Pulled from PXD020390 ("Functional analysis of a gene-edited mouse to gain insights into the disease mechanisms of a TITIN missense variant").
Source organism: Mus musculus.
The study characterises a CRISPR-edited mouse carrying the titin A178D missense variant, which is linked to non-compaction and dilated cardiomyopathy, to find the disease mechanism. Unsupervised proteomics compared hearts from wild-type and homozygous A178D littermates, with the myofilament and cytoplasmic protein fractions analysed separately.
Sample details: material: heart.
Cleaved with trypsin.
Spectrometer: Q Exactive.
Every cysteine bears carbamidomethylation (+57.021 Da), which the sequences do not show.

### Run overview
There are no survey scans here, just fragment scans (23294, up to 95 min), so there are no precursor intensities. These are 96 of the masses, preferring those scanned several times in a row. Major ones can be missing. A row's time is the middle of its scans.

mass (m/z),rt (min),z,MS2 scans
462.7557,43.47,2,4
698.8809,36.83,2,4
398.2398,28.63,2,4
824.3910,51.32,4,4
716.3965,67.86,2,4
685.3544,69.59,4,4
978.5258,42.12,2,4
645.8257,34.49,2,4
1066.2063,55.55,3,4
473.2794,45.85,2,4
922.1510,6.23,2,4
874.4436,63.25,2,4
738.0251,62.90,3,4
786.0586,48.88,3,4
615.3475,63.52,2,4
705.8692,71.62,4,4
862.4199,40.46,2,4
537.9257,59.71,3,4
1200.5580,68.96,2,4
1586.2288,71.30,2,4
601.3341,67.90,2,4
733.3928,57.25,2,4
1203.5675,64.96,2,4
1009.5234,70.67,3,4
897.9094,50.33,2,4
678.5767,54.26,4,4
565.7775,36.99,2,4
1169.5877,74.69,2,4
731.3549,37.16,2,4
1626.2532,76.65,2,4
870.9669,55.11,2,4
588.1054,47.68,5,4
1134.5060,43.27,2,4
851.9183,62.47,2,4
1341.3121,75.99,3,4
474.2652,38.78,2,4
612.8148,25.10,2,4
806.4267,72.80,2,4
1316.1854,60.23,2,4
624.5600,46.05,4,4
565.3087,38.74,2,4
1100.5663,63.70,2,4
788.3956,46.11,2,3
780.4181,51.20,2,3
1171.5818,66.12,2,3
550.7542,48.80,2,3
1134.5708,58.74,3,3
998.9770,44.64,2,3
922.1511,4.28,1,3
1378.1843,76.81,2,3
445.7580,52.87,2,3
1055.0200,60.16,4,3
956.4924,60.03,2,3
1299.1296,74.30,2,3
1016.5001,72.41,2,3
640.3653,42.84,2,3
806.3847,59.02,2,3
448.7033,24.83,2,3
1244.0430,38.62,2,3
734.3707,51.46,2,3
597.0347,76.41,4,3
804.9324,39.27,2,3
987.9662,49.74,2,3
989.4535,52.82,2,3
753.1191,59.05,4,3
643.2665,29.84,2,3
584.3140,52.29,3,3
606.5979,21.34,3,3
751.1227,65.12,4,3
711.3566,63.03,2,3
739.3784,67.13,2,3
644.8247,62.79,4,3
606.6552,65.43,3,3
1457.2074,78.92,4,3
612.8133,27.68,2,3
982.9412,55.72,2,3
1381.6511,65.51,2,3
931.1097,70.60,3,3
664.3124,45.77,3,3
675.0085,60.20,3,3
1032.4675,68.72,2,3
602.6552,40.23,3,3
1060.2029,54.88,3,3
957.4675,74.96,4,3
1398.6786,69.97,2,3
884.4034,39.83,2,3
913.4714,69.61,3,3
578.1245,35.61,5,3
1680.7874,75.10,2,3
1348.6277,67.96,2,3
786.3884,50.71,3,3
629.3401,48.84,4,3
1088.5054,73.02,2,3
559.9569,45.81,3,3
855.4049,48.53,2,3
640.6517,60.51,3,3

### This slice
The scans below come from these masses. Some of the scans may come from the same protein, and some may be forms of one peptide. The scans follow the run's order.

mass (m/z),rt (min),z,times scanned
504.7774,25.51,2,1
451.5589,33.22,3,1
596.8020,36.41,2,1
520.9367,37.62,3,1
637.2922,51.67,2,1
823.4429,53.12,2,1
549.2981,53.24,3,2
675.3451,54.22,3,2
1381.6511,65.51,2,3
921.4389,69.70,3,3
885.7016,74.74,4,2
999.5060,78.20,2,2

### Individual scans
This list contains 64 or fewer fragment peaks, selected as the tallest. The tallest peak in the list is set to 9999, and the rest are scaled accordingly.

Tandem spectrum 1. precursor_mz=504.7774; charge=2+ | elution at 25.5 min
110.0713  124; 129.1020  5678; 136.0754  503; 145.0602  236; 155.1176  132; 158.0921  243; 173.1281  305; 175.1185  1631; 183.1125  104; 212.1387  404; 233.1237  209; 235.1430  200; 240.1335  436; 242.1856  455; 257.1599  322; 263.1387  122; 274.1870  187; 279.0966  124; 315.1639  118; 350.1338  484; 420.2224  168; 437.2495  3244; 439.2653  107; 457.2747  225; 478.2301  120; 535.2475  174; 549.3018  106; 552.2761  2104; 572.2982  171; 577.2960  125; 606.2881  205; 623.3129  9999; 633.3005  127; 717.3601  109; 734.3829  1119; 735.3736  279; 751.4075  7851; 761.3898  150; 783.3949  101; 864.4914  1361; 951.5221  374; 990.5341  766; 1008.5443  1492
Putative peptide: GSLKADYVR [99%]
Protein: Myosin regulatory light chain 2, ventricular/cardiac muscle isoform (Myl2, P51667)
Marked peaks:
110.0713  124 [unassigned]; 129.1020  5678 [unassigned]; 136.0754  503 [imm Y]; 145.0602  236 [b2+]; 155.1176  132 [unassigned]; 158.0921  243 [y1-NH3+]; 173.1281  305 [unassigned]; 175.1185  1631 [y1+]; 183.1125  104 [unassigned]; 212.1387  404 [unassigned]; 233.1237  209 [unassigned]; 235.1430  200 [internal-YV-CO]; 240.1335  436 [b3-H2O+]; 242.1856  455 [internal-LK]; 257.1599  322 [y2-NH3+]; 263.1387  122 [internal-YV]; 274.1870  187 [y2+]; 279.0966  124 [internal-DY]; 315.1639  118 [internal-KAD]; 350.1338  484 [internal-ADY]; 420.2224  168 [y3-NH3+]; 437.2495  3244 [y3+]; 439.2653  107 [b5-H2O+]; 457.2747  225 [b5+]; 478.2301  120 [internal-KADY]; 535.2475  174 [y4-NH3+]; 549.3018  106 [unassigned]; 552.2761  2104 [y4+]; 572.2982  171 [b6+]; 577.2960  125 [unassigned]; 606.2881  205 [y5-NH3+]; 623.3129  9999 [y5+]; 633.3005  127 [unassigned]; 717.3601  109 [b7-H2O+]; 734.3829  1119 [y6-NH3+]; 735.3736  279 [unassigned]; 751.4075  7851 [y6+]; 761.3898  150 [unassigned]; 783.3949  101 [unassigned]; 864.4914  1361 [y7+]; 951.5221  374 [y8+]; 990.5341  766 [unassigned]; 1008.5443  1492 [precursor+]

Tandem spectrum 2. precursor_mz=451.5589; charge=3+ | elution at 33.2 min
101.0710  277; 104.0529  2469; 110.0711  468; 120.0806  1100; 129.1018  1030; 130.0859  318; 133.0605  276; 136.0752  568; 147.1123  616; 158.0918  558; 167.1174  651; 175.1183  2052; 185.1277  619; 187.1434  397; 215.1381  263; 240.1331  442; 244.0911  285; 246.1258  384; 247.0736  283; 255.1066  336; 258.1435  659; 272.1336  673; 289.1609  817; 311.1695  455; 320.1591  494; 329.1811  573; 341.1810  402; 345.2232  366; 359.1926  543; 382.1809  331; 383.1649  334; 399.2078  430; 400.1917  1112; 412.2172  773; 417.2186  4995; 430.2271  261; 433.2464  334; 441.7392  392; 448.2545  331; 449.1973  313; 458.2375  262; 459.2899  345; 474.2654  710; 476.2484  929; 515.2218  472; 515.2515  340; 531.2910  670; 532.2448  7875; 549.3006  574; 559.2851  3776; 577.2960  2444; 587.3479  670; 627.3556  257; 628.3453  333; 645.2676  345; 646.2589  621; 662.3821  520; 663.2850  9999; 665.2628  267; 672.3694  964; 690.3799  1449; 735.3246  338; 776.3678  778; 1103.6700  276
Putative peptide: KEAFTIMDQNR [99%]
Protein: Myosin regulatory light chain 2, ventricular/cardiac muscle isoform (Myl2, P51667) (or a close relative)
Marked peaks:
101.0710  277 [imm Q]; 104.0529  2469 [imm M]; 110.0711  468 [unassigned]; 120.0806  1100 [imm F]; 129.1018  1030 [unassigned]; 130.0859  318 [unassigned]; 133.0605  276 [unassigned]; 136.0752  568 [unassigned]; 147.1123  616 [unassigned]; 158.0918  558 [y1-NH3+]; 167.1174  651 [unassigned]; 175.1183  2052 [y1+]; 185.1277  619 [unassigned]; 187.1434  397 [internal-TI-CO]; 215.1381  263 [internal-TI]; 240.1331  442 [b2-H2O+]; 244.0911  285 [internal-DQ]; 246.1258  384 [unassigned]; 247.0736  283 [internal-MD]; 255.1066  336 [unassigned]; 258.1435  659 [b2+]; 272.1336  673 [y2-NH3+]; 289.1609  817 [y2+]; 311.1695  455 [b3-H2O+]; 320.1591  494 [internal-AFT]; 329.1811  573 [b3+]; 341.1810  402 [unassigned]; 345.2232  366 [unassigned]; 359.1926  543 [unassigned]; 382.1809  331 [unassigned]; 383.1649  334 [unassigned]; 399.2078  430 [y3-H2O+]; 400.1917  1112 [y3-NH3+]; 412.2172  773 [unassigned]; 417.2186  4995 [y3+]; 430.2271  261 [unassigned]; 433.2464  334 [unassigned]; 441.7392  392 [unassigned]; 448.2545  331 [a4+]; 449.1973  313 [unassigned]; 458.2375  262 [b4-H2O+]; 459.2899  345 [unassigned]; 474.2654  710 [unassigned]; 476.2484  929 [b4+]; 515.2218  472 [y4-NH3+]; 515.2515  340 [unassigned]; 531.2910  670 [unassigned]; 532.2448  7875 [y4+]; 549.3006  574 [a5+]; 559.2851  3776 [b5-H2O+]; 577.2960  2444 [b5+]; 587.3479  670 [unassigned]; 627.3556  257 [unassigned]; 628.3453  333 [unassigned]; 645.2676  345 [unassigned]; 646.2589  621 [y5-NH3+]; 662.3821  520 [a6+]; 663.2850  9999 [y5+]; 665.2628  267 [unassigned]; 672.3694  964 [b6-H2O+]; 690.3799  1449 [b6+]; 735.3246  338 [unassigned]; 776.3678  778 [y6+]; 1103.6700  276 [unassigned]

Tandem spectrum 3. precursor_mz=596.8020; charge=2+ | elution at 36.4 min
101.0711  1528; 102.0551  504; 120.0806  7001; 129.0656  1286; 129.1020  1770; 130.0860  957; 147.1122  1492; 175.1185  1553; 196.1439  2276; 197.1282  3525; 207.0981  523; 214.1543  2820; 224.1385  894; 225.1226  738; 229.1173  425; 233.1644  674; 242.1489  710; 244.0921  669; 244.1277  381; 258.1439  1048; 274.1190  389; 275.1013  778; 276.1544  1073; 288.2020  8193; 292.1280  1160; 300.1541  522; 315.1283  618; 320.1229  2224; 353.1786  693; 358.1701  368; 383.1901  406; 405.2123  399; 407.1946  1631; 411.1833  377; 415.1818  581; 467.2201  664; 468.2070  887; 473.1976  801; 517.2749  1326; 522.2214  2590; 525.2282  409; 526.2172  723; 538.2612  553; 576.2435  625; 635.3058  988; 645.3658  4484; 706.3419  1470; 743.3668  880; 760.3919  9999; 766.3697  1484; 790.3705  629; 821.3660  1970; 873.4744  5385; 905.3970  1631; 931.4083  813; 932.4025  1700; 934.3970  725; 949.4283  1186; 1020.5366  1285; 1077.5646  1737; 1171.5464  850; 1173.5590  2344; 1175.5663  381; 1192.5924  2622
Putative peptide: DGFIDKNDLR [99%]
Protein: Myosin regulatory light chain 2, ventricular/cardiac muscle isoform (Myl2, P51667)
Marked peaks:
101.0711  1528 [unassigned]; 102.0551  504 [unassigned]; 120.0806  7001 [imm F]; 129.0656  1286 [unassigned]; 129.1020  1770 [unassigned]; 130.0860  957 [unassigned]; 147.1122  1492 [unassigned]; 175.1185  1553 [y1+]; 196.1439  2276 [unassigned]; 197.1282  3525 [unassigned]; 207.0981  523 [unassigned]; 214.1543  2820 [unassigned]; 224.1385  894 [unassigned]; 225.1226  738 [unassigned]; 229.1173  425 [internal-ID]; 233.1644  674 [unassigned]; 242.1489  710 [unassigned]; 244.0921  669 [unassigned]; 244.1277  381 [internal-DK]; 258.1439  1048 [unassigned]; 274.1190  389 [unassigned]; 275.1013  778 [unassigned]; 276.1544  1073 [unassigned]; 288.2020  8193 [y2+]; 292.1280  1160 [a3+]; 300.1541  522 [unassigned]; 315.1283  618 [unassigned]; 320.1229  2224 [b3+]; 353.1786  693 [unassigned]; 358.1701  368 [internal-DKN]; 383.1901  406 [unassigned]; 405.2123  399 [unassigned]; 407.1946  1631 [unassigned]; 411.1833  377 [unassigned]; 415.1818  581 [unassigned]; 467.2201  664 [unassigned]; 468.2070  887 [unassigned]; 473.1976  801 [internal-DKND]; 517.2749  1326 [y4+]; 522.2214  2590 [unassigned]; 525.2282  409 [unassigned]; 526.2172  723 [unassigned]; 538.2612  553 [unassigned]; 576.2435  625 [unassigned]; 635.3058  988 [unassigned]; 645.3658  4484 [y5+]; 706.3419  1470 [unassigned]; 743.3668  880 [y6-NH3+]; 760.3919  9999 [y6+]; 766.3697  1484 [unassigned]; 790.3705  629 [b7+]; 821.3660  1970 [unassigned]; 873.4744  5385 [y7+]; 905.3970  1631 [b8+]; 931.4083  813 [unassigned]; 932.4025  1700 [unassigned]; 934.3970  725 [unassigned]; 949.4283  1186 [unassigned]; 1020.5366  1285 [y8+]; 1077.5646  1737 [y9+]; 1171.5464  850 [unassigned]; 1173.5590  2344 [unassigned]; 1175.5663  381 [unassigned]; 1192.5924  2622 [precursor+]

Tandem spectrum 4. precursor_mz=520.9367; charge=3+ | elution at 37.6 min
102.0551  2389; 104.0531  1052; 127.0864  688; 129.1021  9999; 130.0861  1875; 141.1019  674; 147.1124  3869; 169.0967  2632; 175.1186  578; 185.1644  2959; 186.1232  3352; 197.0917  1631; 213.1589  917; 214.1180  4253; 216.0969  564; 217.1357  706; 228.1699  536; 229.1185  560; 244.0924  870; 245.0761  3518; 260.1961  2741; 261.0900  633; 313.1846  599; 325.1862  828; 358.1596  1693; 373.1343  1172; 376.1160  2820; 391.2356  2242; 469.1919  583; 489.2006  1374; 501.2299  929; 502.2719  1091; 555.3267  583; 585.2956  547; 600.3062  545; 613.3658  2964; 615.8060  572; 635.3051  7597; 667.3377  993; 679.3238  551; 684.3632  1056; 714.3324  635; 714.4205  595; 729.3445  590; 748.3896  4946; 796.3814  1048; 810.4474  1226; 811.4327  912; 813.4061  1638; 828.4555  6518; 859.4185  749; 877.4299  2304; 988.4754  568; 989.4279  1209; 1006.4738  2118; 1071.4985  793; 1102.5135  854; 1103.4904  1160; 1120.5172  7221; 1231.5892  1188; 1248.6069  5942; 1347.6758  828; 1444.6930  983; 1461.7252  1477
Putative peptide: VNVKNEEIDEMIK [99%]
Protein: Myosin regulatory light chain 2, ventricular/cardiac muscle isoform (Myl2, P51667)
Marked peaks:
102.0551  2389 [imm E]; 104.0531  1052 [imm M]; 127.0864  688 [unassigned]; 129.1021  9999 [y1-H2O+]; 130.0861  1875 [y1-NH3+]; 141.1019  674 [unassigned]; 147.1124  3869 [y1+]; 169.0967  2632 [unassigned]; 175.1186  578 [unassigned]; 185.1644  2959 [unassigned]; 186.1232  3352 [a2+]; 197.0917  1631 [b2-NH3+]; 213.1589  917 [unassigned]; 214.1180  4253 [b2+]; 216.0969  564 [internal-NE-CO]; 217.1357  706 [unassigned]; 228.1699  536 [internal-VK]; 229.1185  560 [internal-ID]; 244.0924  870 [internal-NE]; 245.0761  3518 [internal-DE]; 260.1961  2741 [y2+]; 261.0900  633 [internal-EM]; 313.1846  599 [b3+]; 325.1862  828 [unassigned]; 358.1596  1693 [internal-EID]; 373.1343  1172 [internal-NEE]; 376.1160  2820 [internal-DEM]; 391.2356  2242 [y3+]; 469.1919  583 [unassigned]; 489.2006  1374 [internal-IDEM]; 501.2299  929 [internal-KNEE]; 502.2719  1091 [y4-H2O+]; 555.3267  583 [b5+]; 585.2956  547 [unassigned]; 600.3062  545 [unassigned]; 613.3658  2964 [unassigned]; 615.8060  572 [y10-H2O++]; 635.3051  7597 [y5+]; 667.3377  993 [b6-NH3+]; 679.3238  551 [unassigned]; 684.3632  1056 [b6+]; 714.3324  635 [unassigned]; 714.4205  595 [unassigned]; 729.3445  590 [unassigned]; 748.3896  4946 [y6+]; 796.3814  1048 [b7-NH3+]; 810.4474  1226 [unassigned]; 811.4327  912 [unassigned]; 813.4061  1638 [b7+]; 828.4555  6518 [unassigned]; 859.4185  749 [y7-H2O+]; 877.4299  2304 [y7+]; 988.4754  568 [unassigned]; 989.4279  1209 [unassigned]; 1006.4738  2118 [y8+]; 1071.4985  793 [unassigned]; 1102.5135  854 [y9-H2O+]; 1103.4904  1160 [y9-NH3+]; 1120.5172  7221 [y9+]; 1231.5892  1188 [y10-NH3+]; 1248.6069  5942 [y10+]; 1347.6758  828 [y11+]; 1444.6930  983 [y12-NH3+]; 1461.7252  1477 [y12+]

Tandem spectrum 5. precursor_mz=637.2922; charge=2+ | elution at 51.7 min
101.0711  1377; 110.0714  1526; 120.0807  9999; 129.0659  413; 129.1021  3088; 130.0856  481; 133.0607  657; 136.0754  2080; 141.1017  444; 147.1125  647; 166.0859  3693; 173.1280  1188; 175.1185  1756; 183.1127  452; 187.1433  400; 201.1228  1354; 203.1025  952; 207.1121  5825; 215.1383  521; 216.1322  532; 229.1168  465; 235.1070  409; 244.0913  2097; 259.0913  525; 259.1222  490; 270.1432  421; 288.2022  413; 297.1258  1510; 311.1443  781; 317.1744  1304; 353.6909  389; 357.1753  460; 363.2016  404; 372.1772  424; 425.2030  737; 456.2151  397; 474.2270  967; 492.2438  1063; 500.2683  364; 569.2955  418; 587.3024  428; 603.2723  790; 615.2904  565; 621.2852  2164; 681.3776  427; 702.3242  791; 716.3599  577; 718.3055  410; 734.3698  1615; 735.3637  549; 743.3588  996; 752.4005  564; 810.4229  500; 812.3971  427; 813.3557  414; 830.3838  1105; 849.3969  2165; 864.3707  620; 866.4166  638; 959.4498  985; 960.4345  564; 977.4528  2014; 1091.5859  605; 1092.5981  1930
Putative peptide: FSKEEIDQMF [99%]
Protein: Myosin regulatory light chain 2, ventricular/cardiac muscle isoform (Myl2, P51667)
Marked peaks:
101.0711  1377 [imm Q]; 110.0714  1526 [unassigned]; 120.0807  9999 [imm F]; 129.0659  413 [unassigned]; 129.1021  3088 [unassigned]; 130.0856  481 [unassigned]; 133.0607  657 [unassigned]; 136.0754  2080 [unassigned]; 141.1017  444 [unassigned]; 147.1125  647 [unassigned]; 166.0859  3693 [y1+]; 173.1280  1188 [unassigned]; 175.1185  1756 [unassigned]; 183.1127  452 [unassigned]; 187.1433  400 [unassigned]; 201.1228  1354 [internal-ID-CO]; 203.1025  952 [unassigned]; 207.1121  5825 [a2+]; 215.1383  521 [unassigned]; 216.1322  532 [internal-SK]; 229.1168  465 [internal-ID]; 235.1070  409 [b2+]; 244.0913  2097 [internal-DQ]; 259.0913  525 [internal-EE]; 259.1222  490 [unassigned]; 270.1432  421 [unassigned]; 288.2022  413 [unassigned]; 297.1258  1510 [y2+]; 311.1443  781 [b5++]; 317.1744  1304 [unassigned]; 353.6909  389 [unassigned]; 357.1753  460 [internal-IDQ]; 363.2016  404 [b3+]; 372.1772  424 [internal-EEI]; 425.2030  737 [b7++]; 456.2151  397 [unassigned]; 474.2270  967 [unassigned]; 492.2438  1063 [b4+]; 500.2683  364 [internal-KEEI]; 569.2955  418 [unassigned]; 587.3024  428 [unassigned]; 603.2723  790 [b5-H2O+]; 615.2904  565 [unassigned]; 621.2852  2164 [b5+]; 681.3776  427 [unassigned]; 702.3242  791 [unassigned]; 716.3599  577 [b6-H2O+]; 718.3055  410 [unassigned]; 734.3698  1615 [b6+]; 735.3637  549 [unassigned]; 743.3588  996 [unassigned]; 752.4005  564 [unassigned]; 810.4229  500 [unassigned]; 812.3971  427 [unassigned]; 813.3557  414 [unassigned]; 830.3838  1105 [unassigned]; 849.3969  2165 [b7+]; 864.3707  620 [unassigned]; 866.4166  638 [unassigned]; 959.4498  985 [b8-H2O+]; 960.4345  564 [b8-NH3+]; 977.4528  2014 [b8+]; 1091.5859  605 [unassigned]; 1092.5981  1930 [unassigned]

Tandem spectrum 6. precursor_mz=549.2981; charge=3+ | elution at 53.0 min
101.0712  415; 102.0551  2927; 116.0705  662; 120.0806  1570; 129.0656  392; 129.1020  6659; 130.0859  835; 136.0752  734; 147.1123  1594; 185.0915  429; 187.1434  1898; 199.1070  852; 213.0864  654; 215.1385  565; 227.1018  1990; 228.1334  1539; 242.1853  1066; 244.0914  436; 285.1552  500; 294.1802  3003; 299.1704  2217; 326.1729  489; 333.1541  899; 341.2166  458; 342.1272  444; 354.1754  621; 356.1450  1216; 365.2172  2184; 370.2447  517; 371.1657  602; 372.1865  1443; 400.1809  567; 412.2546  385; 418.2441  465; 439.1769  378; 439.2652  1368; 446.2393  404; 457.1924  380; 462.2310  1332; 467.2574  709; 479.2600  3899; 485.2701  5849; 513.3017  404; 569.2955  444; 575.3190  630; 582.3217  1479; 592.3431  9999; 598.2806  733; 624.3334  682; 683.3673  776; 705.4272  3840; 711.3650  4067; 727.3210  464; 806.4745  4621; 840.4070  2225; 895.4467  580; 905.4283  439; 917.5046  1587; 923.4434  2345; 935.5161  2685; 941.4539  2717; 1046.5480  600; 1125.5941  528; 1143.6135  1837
Putative peptide: LKGADPEETILNAFK [99%]
Protein: Myosin regulatory light chain 2, ventricular/cardiac muscle isoform (Myl2, P51667)
Marked peaks:
101.0712  415 [internal-GA-CO]; 102.0551  2927 [imm E]; 116.0705  662 [unassigned]; 120.0806  1570 [imm F]; 129.0656  392 [internal-GA]; 129.1020  6659 [y1-H2O+]; 130.0859  835 [y1-NH3+]; 136.0752  734 [unassigned]; 147.1123  1594 [y1+]; 185.0915  429 [internal-DP-CO]; 187.1434  1898 [internal-TI-CO]; 199.1070  852 [internal-PE-CO]; 213.0864  654 [internal-DP]; 215.1385  565 [internal-TI]; 227.1018  1990 [internal-PE]; 228.1334  1539 [internal-LN]; 242.1853  1066 [b2+]; 244.0914  436 [internal-GAD]; 285.1552  500 [unassigned]; 294.1802  3003 [y2+]; 299.1704  2217 [internal-LNA]; 326.1729  489 [unassigned]; 333.1541  899 [internal-NAF]; 341.2166  458 [internal-ILN]; 342.1272  444 [internal-DPE]; 354.1754  621 [unassigned]; 356.1450  1216 [internal-PEE]; 365.2172  2184 [y3+]; 370.2447  517 [b4+]; 371.1657  602 [unassigned]; 372.1865  1443 [internal-KGAD]; 400.1809  567 [unassigned]; 412.2546  385 [internal-ILNA]; 418.2441  465 [unassigned]; 439.1769  378 [unassigned]; 439.2652  1368 [unassigned]; 446.2393  404 [internal-LNAF]; 457.1924  380 [internal-PEET]; 462.2310  1332 [y4-NH3+]; 467.2574  709 [b5-H2O+]; 479.2600  3899 [y4+]; 485.2701  5849 [b5+]; 513.3017  404 [unassigned]; 569.2955  444 [unassigned]; 575.3190  630 [y5-NH3+]; 582.3217  1479 [b6+]; 592.3431  9999 [y5+]; 598.2806  733 [unassigned]; 624.3334  682 [unassigned]; 683.3673  776 [a7+]; 705.4272  3840 [y6+]; 711.3650  4067 [b7+]; 727.3210  464 [unassigned]; 806.4745  4621 [y7+]; 840.4070  2225 [b8+]; 895.4467  580 [unassigned]; 905.4283  439 [unassigned]; 917.5046  1587 [y8-H2O+]; 923.4434  2345 [b9-H2O+]; 935.5161  2685 [y8+]; 941.4539  2717 [b9+]; 1046.5480  600 [y9-H2O+]; 1125.5941  528 [unassigned]; 1143.6135  1837 [unassigned]

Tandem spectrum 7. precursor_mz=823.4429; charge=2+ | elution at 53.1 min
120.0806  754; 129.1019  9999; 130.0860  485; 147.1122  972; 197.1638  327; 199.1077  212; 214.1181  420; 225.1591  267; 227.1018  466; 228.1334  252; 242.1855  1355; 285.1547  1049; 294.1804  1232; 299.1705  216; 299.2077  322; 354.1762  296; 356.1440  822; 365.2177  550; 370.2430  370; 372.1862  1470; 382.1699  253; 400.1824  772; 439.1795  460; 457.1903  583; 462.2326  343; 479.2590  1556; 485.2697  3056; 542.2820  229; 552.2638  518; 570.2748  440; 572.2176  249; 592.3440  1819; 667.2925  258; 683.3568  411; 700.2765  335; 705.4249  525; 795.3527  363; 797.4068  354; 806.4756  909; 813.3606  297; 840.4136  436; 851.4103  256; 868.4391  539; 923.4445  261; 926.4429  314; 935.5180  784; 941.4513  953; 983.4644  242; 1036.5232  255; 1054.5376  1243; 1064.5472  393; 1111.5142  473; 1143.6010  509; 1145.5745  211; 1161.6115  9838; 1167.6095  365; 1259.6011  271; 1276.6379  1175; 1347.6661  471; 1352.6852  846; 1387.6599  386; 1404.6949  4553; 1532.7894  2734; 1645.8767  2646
The same neutral mass as scan 6, at another charge and at about the same time. Shared peaks include that scan's y1+, y2+, y3+, y4+, y5+, y6+, y7+ and y8+.
Putative peptide: LKGADPEETILNAFK [99%]
Protein: Myosin regulatory light chain 2, ventricular/cardiac muscle isoform (Myl2, P51667)
Marked peaks:
120.0806  754 [imm F]; 129.1019  9999 [y1-H2O+]; 130.0860  485 [y1-NH3+]; 147.1122  972 [y1+]; 197.1638  327 [unassigned]; 199.1077  212 [internal-PE-CO]; 214.1181  420 [unassigned]; 225.1591  267 [b2-NH3+]; 227.1018  466 [internal-PE]; 228.1334  252 [internal-LN]; 242.1855  1355 [b2+]; 285.1547  1049 [unassigned]; 294.1804  1232 [y2+]; 299.1705  216 [internal-LNA]; 299.2077  322 [b3+]; 354.1762  296 [unassigned]; 356.1440  822 [internal-PEE]; 365.2177  550 [y3+]; 370.2430  370 [b4+]; 372.1862  1470 [internal-KGAD]; 382.1699  253 [unassigned]; 400.1824  772 [unassigned]; 439.1795  460 [unassigned]; 457.1903  583 [internal-PEET]; 462.2326  343 [y4-NH3+]; 479.2590  1556 [y4+]; 485.2697  3056 [b5+]; 542.2820  229 [unassigned]; 552.2638  518 [unassigned]; 570.2748  440 [internal-PEETI]; 572.2176  249 [unassigned]; 592.3440  1819 [y5+]; 667.2925  258 [unassigned]; 683.3568  411 [internal-PEETIL]; 700.2765  335 [unassigned]; 705.4249  525 [y6+]; 795.3527  363 [unassigned]; 797.4068  354 [unassigned]; 806.4756  909 [y7+]; 813.3606  297 [unassigned]; 840.4136  436 [b8+]; 851.4103  256 [unassigned]; 868.4391  539 [unassigned]; 923.4445  261 [b9-H2O+]; 926.4429  314 [unassigned]; 935.5180  784 [y8+]; 941.4513  953 [b9+]; 983.4644  242 [unassigned]; 1036.5232  255 [b10-H2O+]; 1054.5376  1243 [b10+]; 1064.5472  393 [y9+]; 1111.5142  473 [unassigned]; 1143.6010  509 [y10-H2O+]; 1145.5745  211 [unassigned]; 1161.6115  9838 [y10+]; 1167.6095  365 [b11+]; 1259.6011  271 [y11-NH3+]; 1276.6379  1175 [y11+]; 1347.6661  471 [y12+]; 1352.6852  846 [b13+]; 1387.6599  386 [y13-NH3+]; 1404.6949  4553 [y13+]; 1532.7894  2734 [y14+]; 1645.8767  2646 [precursor+]

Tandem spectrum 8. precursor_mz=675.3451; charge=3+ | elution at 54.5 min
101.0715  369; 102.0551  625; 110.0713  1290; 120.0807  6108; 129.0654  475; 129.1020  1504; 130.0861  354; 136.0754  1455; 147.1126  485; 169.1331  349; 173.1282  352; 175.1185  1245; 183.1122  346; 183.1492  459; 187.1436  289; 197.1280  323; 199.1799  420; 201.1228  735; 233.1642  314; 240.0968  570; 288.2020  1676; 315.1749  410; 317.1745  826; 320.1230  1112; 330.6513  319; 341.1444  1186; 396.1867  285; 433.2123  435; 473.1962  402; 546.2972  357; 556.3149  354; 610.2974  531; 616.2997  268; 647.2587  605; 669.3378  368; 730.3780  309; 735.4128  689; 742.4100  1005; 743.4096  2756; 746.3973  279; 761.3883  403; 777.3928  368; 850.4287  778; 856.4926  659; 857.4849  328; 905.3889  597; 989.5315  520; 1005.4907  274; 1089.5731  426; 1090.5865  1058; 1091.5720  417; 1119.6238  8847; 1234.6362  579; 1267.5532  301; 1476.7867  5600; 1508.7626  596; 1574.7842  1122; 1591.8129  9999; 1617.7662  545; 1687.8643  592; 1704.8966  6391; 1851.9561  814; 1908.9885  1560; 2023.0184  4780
Against scan 3, this peptide measures about 831.42 Da heavier. The peaks in common include scan 3's b3+, b8+ and y1+. Moved by the same mass: scan 3's y2+ to 1119.6238 (y10+ here), y5+ to 1476.7867 (y13+ here), y6+ to 1591.8129 (y14+ here), y7+ to 1704.8966 (y15+ here), y8+ to 1851.9561 (y16+ here).
Putative peptide: DGFIDKNDLRDTFAALGR [99%]
Protein: Myosin regulatory light chain 2, ventricular/cardiac muscle isoform (Myl2, P51667)
Marked peaks:
101.0715  369 [unassigned]; 102.0551  625 [unassigned]; 110.0713  1290 [unassigned]; 120.0807  6108 [imm F]; 129.0654  475 [unassigned]; 129.1020  1504 [unassigned]; 130.0861  354 [unassigned]; 136.0754  1455 [unassigned]; 147.1126  485 [unassigned]; 169.1331  349 [unassigned]; 173.1282  352 [unassigned]; 175.1185  1245 [y1+]; 183.1122  346 [unassigned]; 183.1492  459 [unassigned]; 187.1436  289 [unassigned]; 197.1280  323 [unassigned]; 199.1799  420 [unassigned]; 201.1228  735 [unassigned]; 233.1642  314 [unassigned]; 240.0968  570 [unassigned]; 288.2020  1676 [unassigned]; 315.1749  410 [unassigned]; 317.1745  826 [unassigned]; 320.1230  1112 [b3+]; 330.6513  319 [unassigned]; 341.1444  1186 [unassigned]; 396.1867  285 [unassigned]; 433.2123  435 [unassigned]; 473.1962  402 [internal-DKND]; 546.2972  357 [unassigned]; 556.3149  354 [unassigned]; 610.2974  531 [unassigned]; 616.2997  268 [unassigned]; 647.2587  605 [unassigned]; 669.3378  368 [precursor-H2O+++]; 730.3780  309 [y13-NH3++]; 735.4128  689 [y7+]; 742.4100  1005 [unassigned]; 743.4096  2756 [unassigned]; 746.3973  279 [unassigned]; 761.3883  403 [unassigned]; 777.3928  368 [unassigned]; 850.4287  778 [unassigned]; 856.4926  659 [unassigned]; 857.4849  328 [unassigned]; 905.3889  597 [b8+]; 989.5315  520 [unassigned]; 1005.4907  274 [unassigned]; 1089.5731  426 [unassigned]; 1090.5865  1058 [unassigned]; 1091.5720  417 [unassigned]; 1119.6238  8847 [y10+]; 1234.6362  579 [unassigned]; 1267.5532  301 [unassigned]; 1476.7867  5600 [y13+]; 1508.7626  596 [unassigned]; 1574.7842  1122 [y14-NH3+]; 1591.8129  9999 [y14+]; 1617.7662  545 [unassigned]; 1687.8643  592 [y15-NH3+]; 1704.8966  6391 [y15+]; 1851.9561  814 [y16+]; 1908.9885  1560 [y17+]; 2023.0184  4780 [unassigned]

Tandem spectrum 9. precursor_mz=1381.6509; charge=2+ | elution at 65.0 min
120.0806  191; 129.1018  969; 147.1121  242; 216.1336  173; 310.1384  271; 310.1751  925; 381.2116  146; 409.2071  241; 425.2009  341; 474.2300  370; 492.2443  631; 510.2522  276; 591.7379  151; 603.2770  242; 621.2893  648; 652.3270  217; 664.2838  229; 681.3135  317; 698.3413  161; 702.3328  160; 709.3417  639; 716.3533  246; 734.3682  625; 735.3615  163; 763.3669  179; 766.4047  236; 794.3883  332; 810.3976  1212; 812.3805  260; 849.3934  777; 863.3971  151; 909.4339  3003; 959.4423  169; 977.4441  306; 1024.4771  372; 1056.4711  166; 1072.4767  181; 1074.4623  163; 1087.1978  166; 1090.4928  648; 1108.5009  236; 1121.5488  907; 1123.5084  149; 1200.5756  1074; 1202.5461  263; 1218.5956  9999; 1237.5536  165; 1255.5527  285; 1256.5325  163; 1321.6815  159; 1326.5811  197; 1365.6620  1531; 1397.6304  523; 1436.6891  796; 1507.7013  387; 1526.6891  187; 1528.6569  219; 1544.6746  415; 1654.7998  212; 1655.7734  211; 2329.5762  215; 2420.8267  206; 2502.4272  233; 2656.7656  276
Relative to scan 5, the neutral mass is about 1488.72 Da heavier. Recurring here: that scan's b4+, b5+, b6+, b7+ and b8+. Shifted by that mass: that scan's y1+ to 1654.7998 (y15+ here).
Putative peptide: FSKEEIDQMFAAFPPDVTGNLDYK [99%]
Protein: Myosin regulatory light chain 2, ventricular/cardiac muscle isoform (Myl2, P51667)
Marked peaks:
120.0806  191 [imm F]; 129.1018  969 [y1-H2O+]; 147.1121  242 [y1+]; 216.1336  173 [internal-SK]; 310.1384  271 [internal-PPD]; 310.1751  925 [y2+]; 381.2116  146 [unassigned]; 409.2071  241 [internal-PPDV]; 425.2009  341 [y3+]; 474.2300  370 [b4-H2O+]; 492.2443  631 [b4+]; 510.2522  276 [internal-PPDVT]; 591.7379  151 [unassigned]; 603.2770  242 [b5-H2O+]; 621.2893  648 [b5+]; 652.3270  217 [y5+]; 664.2838  229 [unassigned]; 681.3135  317 [unassigned]; 698.3413  161 [unassigned]; 702.3328  160 [unassigned]; 709.3417  639 [y6+]; 716.3533  246 [b6-H2O+]; 734.3682  625 [b6+]; 735.3615  163 [unassigned]; 763.3669  179 [unassigned]; 766.4047  236 [unassigned]; 794.3883  332 [unassigned]; 810.3976  1212 [y7+]; 812.3805  260 [b14-H2O++]; 849.3934  777 [b7+]; 863.3971  151 [unassigned]; 909.4339  3003 [unassigned]; 959.4423  169 [b8-H2O+]; 977.4441  306 [b8+]; 1024.4771  372 [y9+]; 1056.4711  166 [unassigned]; 1072.4767  181 [unassigned]; 1074.4623  163 [unassigned]; 1087.1978  166 [unassigned]; 1090.4928  648 [b9-H2O+]; 1108.5009  236 [b9+]; 1121.5488  907 [y10+]; 1123.5084  149 [unassigned]; 1200.5756  1074 [y11-H2O+]; 1202.5461  263 [unassigned]; 1218.5956  9999 [y11+]; 1237.5536  165 [b10-H2O+]; 1255.5527  285 [b10+]; 1256.5325  163 [unassigned]; 1321.6815  159 [unassigned]; 1326.5811  197 [b11+]; 1365.6620  1531 [y12+]; 1397.6304  523 [b12+]; 1436.6891  796 [y13+]; 1507.7013  387 [unassigned]; 1526.6891  187 [b13-H2O+]; 1528.6569  219 [unassigned]; 1544.6746  415 [b13+]; 1654.7998  212 [y15+]; 1655.7734  211 [unassigned]; 2329.5762  215 [unassigned]; 2420.8267  206 [unassigned]; 2502.4272  233 [unassigned]; 2656.7656  276 [unassigned]

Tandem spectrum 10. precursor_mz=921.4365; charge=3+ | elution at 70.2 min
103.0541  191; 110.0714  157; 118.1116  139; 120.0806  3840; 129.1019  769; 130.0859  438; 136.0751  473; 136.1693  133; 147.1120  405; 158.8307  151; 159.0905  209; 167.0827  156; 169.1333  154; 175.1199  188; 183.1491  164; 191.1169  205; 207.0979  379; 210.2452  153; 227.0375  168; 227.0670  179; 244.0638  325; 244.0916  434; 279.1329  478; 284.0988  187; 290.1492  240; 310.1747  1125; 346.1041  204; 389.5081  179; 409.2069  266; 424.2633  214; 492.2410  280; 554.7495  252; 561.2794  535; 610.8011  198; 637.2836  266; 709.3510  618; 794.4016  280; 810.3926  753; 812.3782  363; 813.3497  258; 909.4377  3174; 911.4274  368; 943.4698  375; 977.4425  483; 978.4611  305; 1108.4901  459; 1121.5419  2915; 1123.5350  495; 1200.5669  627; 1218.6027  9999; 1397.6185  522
Same neutral mass as scan 9, at another charge, but 5 min later. The peaks in common include that scan's b9+, b12+, y1+, y2+, y6+, y7+, y10+ and y11+.
Putative peptide: FSKEEIDQMFAAFPPDVTGNLDYK [90%]
Protein: Myosin regulatory light chain 2, ventricular/cardiac muscle isoform (Myl2, P51667)
Marked peaks:
103.0541  191 [unassigned]; 110.0714  157 [unassigned]; 118.1116  139 [unassigned]; 120.0806  3840 [imm F]; 129.1019  769 [y1-H2O+]; 130.0859  438 [y1-NH3+]; 136.0751  473 [imm Y]; 136.1693  133 [unassigned]; 147.1120  405 [y1+]; 158.8307  151 [unassigned]; 159.0905  209 [unassigned]; 167.0827  156 [unassigned]; 169.1333  154 [unassigned]; 175.1199  188 [unassigned]; 183.1491  164 [unassigned]; 191.1169  205 [unassigned]; 207.0979  379 [unassigned]; 210.2452  153 [unassigned]; 227.0375  168 [unassigned]; 227.0670  179 [unassigned]; 244.0638  325 [unassigned]; 244.0916  434 [internal-DQ]; 279.1329  478 [unassigned]; 284.0988  187 [unassigned]; 290.1492  240 [internal-FAA]; 310.1747  1125 [y2+]; 346.1041  204 [unassigned]; 389.5081  179 [unassigned]; 409.2069  266 [internal-PPDV]; 424.2633  214 [unassigned]; 492.2410  280 [b4+]; 554.7495  252 [b9++]; 561.2794  535 [y10++]; 610.8011  198 [unassigned]; 637.2836  266 [unassigned]; 709.3510  618 [y6+]; 794.4016  280 [unassigned]; 810.3926  753 [y7+]; 812.3782  363 [b14-H2O++]; 813.3497  258 [unassigned]; 909.4377  3174 [unassigned]; 911.4274  368 [unassigned]; 943.4698  375 [unassigned]; 977.4425  483 [b8+]; 978.4611  305 [unassigned]; 1108.4901  459 [b9+]; 1121.5419  2915 [y10+]; 1123.5350  495 [unassigned]; 1200.5669  627 [y21++]; 1218.6027  9999 [y11+]; 1397.6185  522 [b12+]

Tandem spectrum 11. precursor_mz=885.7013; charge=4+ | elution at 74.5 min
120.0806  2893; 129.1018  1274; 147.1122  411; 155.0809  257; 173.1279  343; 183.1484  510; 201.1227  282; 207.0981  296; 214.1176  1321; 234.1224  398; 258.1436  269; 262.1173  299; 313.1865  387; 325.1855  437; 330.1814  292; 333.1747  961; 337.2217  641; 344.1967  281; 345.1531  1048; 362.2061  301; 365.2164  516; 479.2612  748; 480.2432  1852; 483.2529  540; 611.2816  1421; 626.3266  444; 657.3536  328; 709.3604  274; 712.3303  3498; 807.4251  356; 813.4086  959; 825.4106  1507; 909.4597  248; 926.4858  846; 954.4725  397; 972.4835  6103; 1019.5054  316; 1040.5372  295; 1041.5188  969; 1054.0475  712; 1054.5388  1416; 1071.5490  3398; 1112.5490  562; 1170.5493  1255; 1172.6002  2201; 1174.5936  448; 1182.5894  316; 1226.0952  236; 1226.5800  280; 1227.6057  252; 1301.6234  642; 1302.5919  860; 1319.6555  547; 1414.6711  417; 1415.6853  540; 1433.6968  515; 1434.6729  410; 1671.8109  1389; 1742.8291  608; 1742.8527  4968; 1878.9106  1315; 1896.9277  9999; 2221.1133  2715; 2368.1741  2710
Compared with scan 4, the neutral mass is about 1978.99 Da heavier. Shared peaks include scan 4's b2+, b3+, b7+ and y1+.
Putative peptide: VNVKNEEIDEMIKEAPGPINFTVFLTMFGEK [99%]
Protein: Myosin regulatory light chain 2, ventricular/cardiac muscle isoform (Myl2, P51667)
Marked peaks:
120.0806  2893 [imm F]; 129.1018  1274 [y1-H2O+]; 147.1122  411 [y1+]; 155.0809  257 [internal-PG]; 173.1279  343 [internal-TV-CO]; 183.1484  510 [unassigned]; 201.1227  282 [internal-TV]; 207.0981  296 [unassigned]; 214.1176  1321 [b2+]; 234.1224  398 [internal-NF-CO]; 258.1436  269 [y2-H2O+]; 262.1173  299 [internal-NF]; 313.1865  387 [b3+]; 325.1855  437 [internal-PIN]; 330.1814  292 [unassigned]; 333.1747  961 [y3+]; 337.2217  641 [unassigned]; 344.1967  281 [internal-FLT-H2O]; 345.1531  1048 [unassigned]; 362.2061  301 [internal-FLT]; 365.2164  516 [internal-PGPI]; 479.2612  748 [internal-PGPIN]; 480.2432  1852 [y4+]; 483.2529  540 [unassigned]; 611.2816  1421 [y5+]; 626.3266  444 [internal-PGPINF]; 657.3536  328 [unassigned]; 709.3604  274 [y19+++]; 712.3303  3498 [y6+]; 807.4251  356 [unassigned]; 813.4086  959 [b7+]; 825.4106  1507 [y7+]; 909.4597  248 [b8-NH3+]; 926.4858  846 [b8+]; 954.4725  397 [y8-H2O+]; 972.4835  6103 [y8+]; 1019.5054  316 [unassigned]; 1040.5372  295 [unassigned]; 1041.5188  969 [b9+]; 1054.0475  712 [b19++]; 1054.5388  1416 [y9-NH3+]; 1071.5490  3398 [y9+]; 1112.5490  562 [unassigned]; 1170.5493  1255 [b10+]; 1172.6002  2201 [y10+]; 1174.5936  448 [unassigned]; 1182.5894  316 [unassigned]; 1226.0952  236 [b22-H2O++]; 1226.5800  280 [unassigned]; 1227.6057  252 [unassigned]; 1301.6234  642 [unassigned]; 1302.5919  860 [unassigned]; 1319.6555  547 [y11+]; 1414.6711  417 [b12+]; 1415.6853  540 [y12-H2O+]; 1433.6968  515 [y12+]; 1434.6729  410 [unassigned]; 1671.8109  1389 [b14+]; 1742.8291  608 [unassigned]; 1742.8527  4968 [b15+]; 1878.9106  1315 [b17-H2O+]; 1896.9277  9999 [b17+]; 2221.1133  2715 [b20+]; 2368.1741  2710 [b21+]

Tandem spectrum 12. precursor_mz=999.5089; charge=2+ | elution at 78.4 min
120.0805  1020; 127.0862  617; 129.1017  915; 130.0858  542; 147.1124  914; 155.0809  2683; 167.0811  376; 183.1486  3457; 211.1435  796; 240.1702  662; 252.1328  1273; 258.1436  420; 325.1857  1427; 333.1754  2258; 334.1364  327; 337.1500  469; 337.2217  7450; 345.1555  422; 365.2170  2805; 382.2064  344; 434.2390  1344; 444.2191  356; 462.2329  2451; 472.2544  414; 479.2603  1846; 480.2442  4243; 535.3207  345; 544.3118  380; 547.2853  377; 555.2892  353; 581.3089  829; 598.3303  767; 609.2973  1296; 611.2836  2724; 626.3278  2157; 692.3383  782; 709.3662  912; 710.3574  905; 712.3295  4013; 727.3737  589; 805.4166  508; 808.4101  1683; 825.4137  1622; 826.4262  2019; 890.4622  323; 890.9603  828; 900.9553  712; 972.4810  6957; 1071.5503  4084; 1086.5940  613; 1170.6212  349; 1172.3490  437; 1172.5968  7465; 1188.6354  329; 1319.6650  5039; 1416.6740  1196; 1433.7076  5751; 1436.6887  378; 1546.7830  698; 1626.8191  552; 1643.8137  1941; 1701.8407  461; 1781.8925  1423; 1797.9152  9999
Compared with scan 11, this peptide measures about 1541.77 Da lighter. The peaks in common include that scan's y5+, y6+, y7+, y8+, y9+, y10+, y11+ and y12+.
Putative peptide: EAPGPINFTVFLTMFGEK [99%]
Protein: Myosin regulatory light chain 2, ventricular/cardiac muscle isoform (Myl2, P51667) (or a close relative)
Marked peaks:
120.0805  1020 [imm F]; 127.0862  617 [internal-PG-CO]; 129.1017  915 [y1-H2O+]; 130.0858  542 [y1-NH3+]; 147.1124  914 [y1+]; 155.0809  2683 [internal-PG]; 167.0811  376 [unassigned]; 183.1486  3457 [internal-PI-CO]; 211.1435  796 [internal-PI]; 240.1702  662 [unassigned]; 252.1328  1273 [internal-PGP]; 258.1436  420 [y2-H2O+]; 325.1857  1427 [internal-PIN]; 333.1754  2258 [y3+]; 334.1364  327 [internal-FGE]; 337.1500  469 [b4-H2O+]; 337.2217  7450 [unassigned]; 345.1555  422 [unassigned]; 365.2170  2805 [internal-PGPI]; 382.2064  344 [internal-GPIN]; 434.2390  1344 [unassigned]; 444.2191  356 [unassigned]; 462.2329  2451 [y4-H2O+]; 472.2544  414 [internal-PINF]; 479.2603  1846 [internal-PGPIN]; 480.2442  4243 [y4+]; 535.3207  345 [unassigned]; 544.3118  380 [unassigned]; 547.2853  377 [b6-H2O+]; 555.2892  353 [unassigned]; 581.3089  829 [unassigned]; 598.3303  767 [unassigned]; 609.2973  1296 [unassigned]; 611.2836  2724 [y5+]; 626.3278  2157 [internal-PGPINF]; 692.3383  782 [unassigned]; 709.3662  912 [unassigned]; 710.3574  905 [unassigned]; 712.3295  4013 [y6+]; 727.3737  589 [unassigned]; 805.4166  508 [unassigned]; 808.4101  1683 [unassigned]; 825.4137  1622 [y7+]; 826.4262  2019 [unassigned]; 890.4622  323 [y16-H2O++]; 890.9603  828 [unassigned]; 900.9553  712 [unassigned]; 972.4810  6957 [y8+]; 1071.5503  4084 [y9+]; 1086.5940  613 [unassigned]; 1170.6212  349 [unassigned]; 1172.3490  437 [unassigned]; 1172.5968  7465 [y10+]; 1188.6354  329 [unassigned]; 1319.6650  5039 [y11+]; 1416.6740  1196 [y12-NH3+]; 1433.7076  5751 [y12+]; 1436.6887  378 [unassigned]; 1546.7830  698 [y13+]; 1626.8191  552 [y14-NH3+]; 1643.8137  1941 [unassigned]; 1701.8407  461 [unassigned]; 1781.8925  1423 [unassigned]; 1797.9152  9999 [y16+]

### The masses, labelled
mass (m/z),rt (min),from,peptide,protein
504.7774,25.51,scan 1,GSLKADYVR,Myl2
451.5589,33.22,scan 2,KEAFTIMDQNR,Myl2 (or a close relative)
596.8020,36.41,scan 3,DGFIDKNDLR,Myl2
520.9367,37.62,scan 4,VNVKNEEIDEMIK,Myl2
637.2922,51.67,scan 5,FSKEEIDQMF,Myl2
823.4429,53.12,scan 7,LKGADPEETILNAFK,Myl2
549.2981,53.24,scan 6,LKGADPEETILNAFK,Myl2
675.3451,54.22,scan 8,DGFIDKNDLRDTFAALGR,Myl2
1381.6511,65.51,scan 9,FSKEEIDQMFAAFPPDVTGNLDYK,Myl2
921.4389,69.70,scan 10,FSKEEIDQMFAAFPPDVTGNLDYK,Myl2
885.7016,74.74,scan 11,VNVKNEEIDEMIKEAPGPINFTVFLTMFGEK,Myl2
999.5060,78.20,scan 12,EAPGPINFTVFLTMFGEK,Myl2 (or a close relative)

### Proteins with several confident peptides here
- Scans 1, 2, 3, 4, 5, 6, 7, 8, 9, 10, 11 and 12: 10 peptides of Myosin regulatory light chain 2, ventricular/cardiac muscle isoform (Myl2, P51667). These scans cover residues 30-104, 112-120 and 130-153 of its 166 residues. 2 of the peptides could also come from a close relative.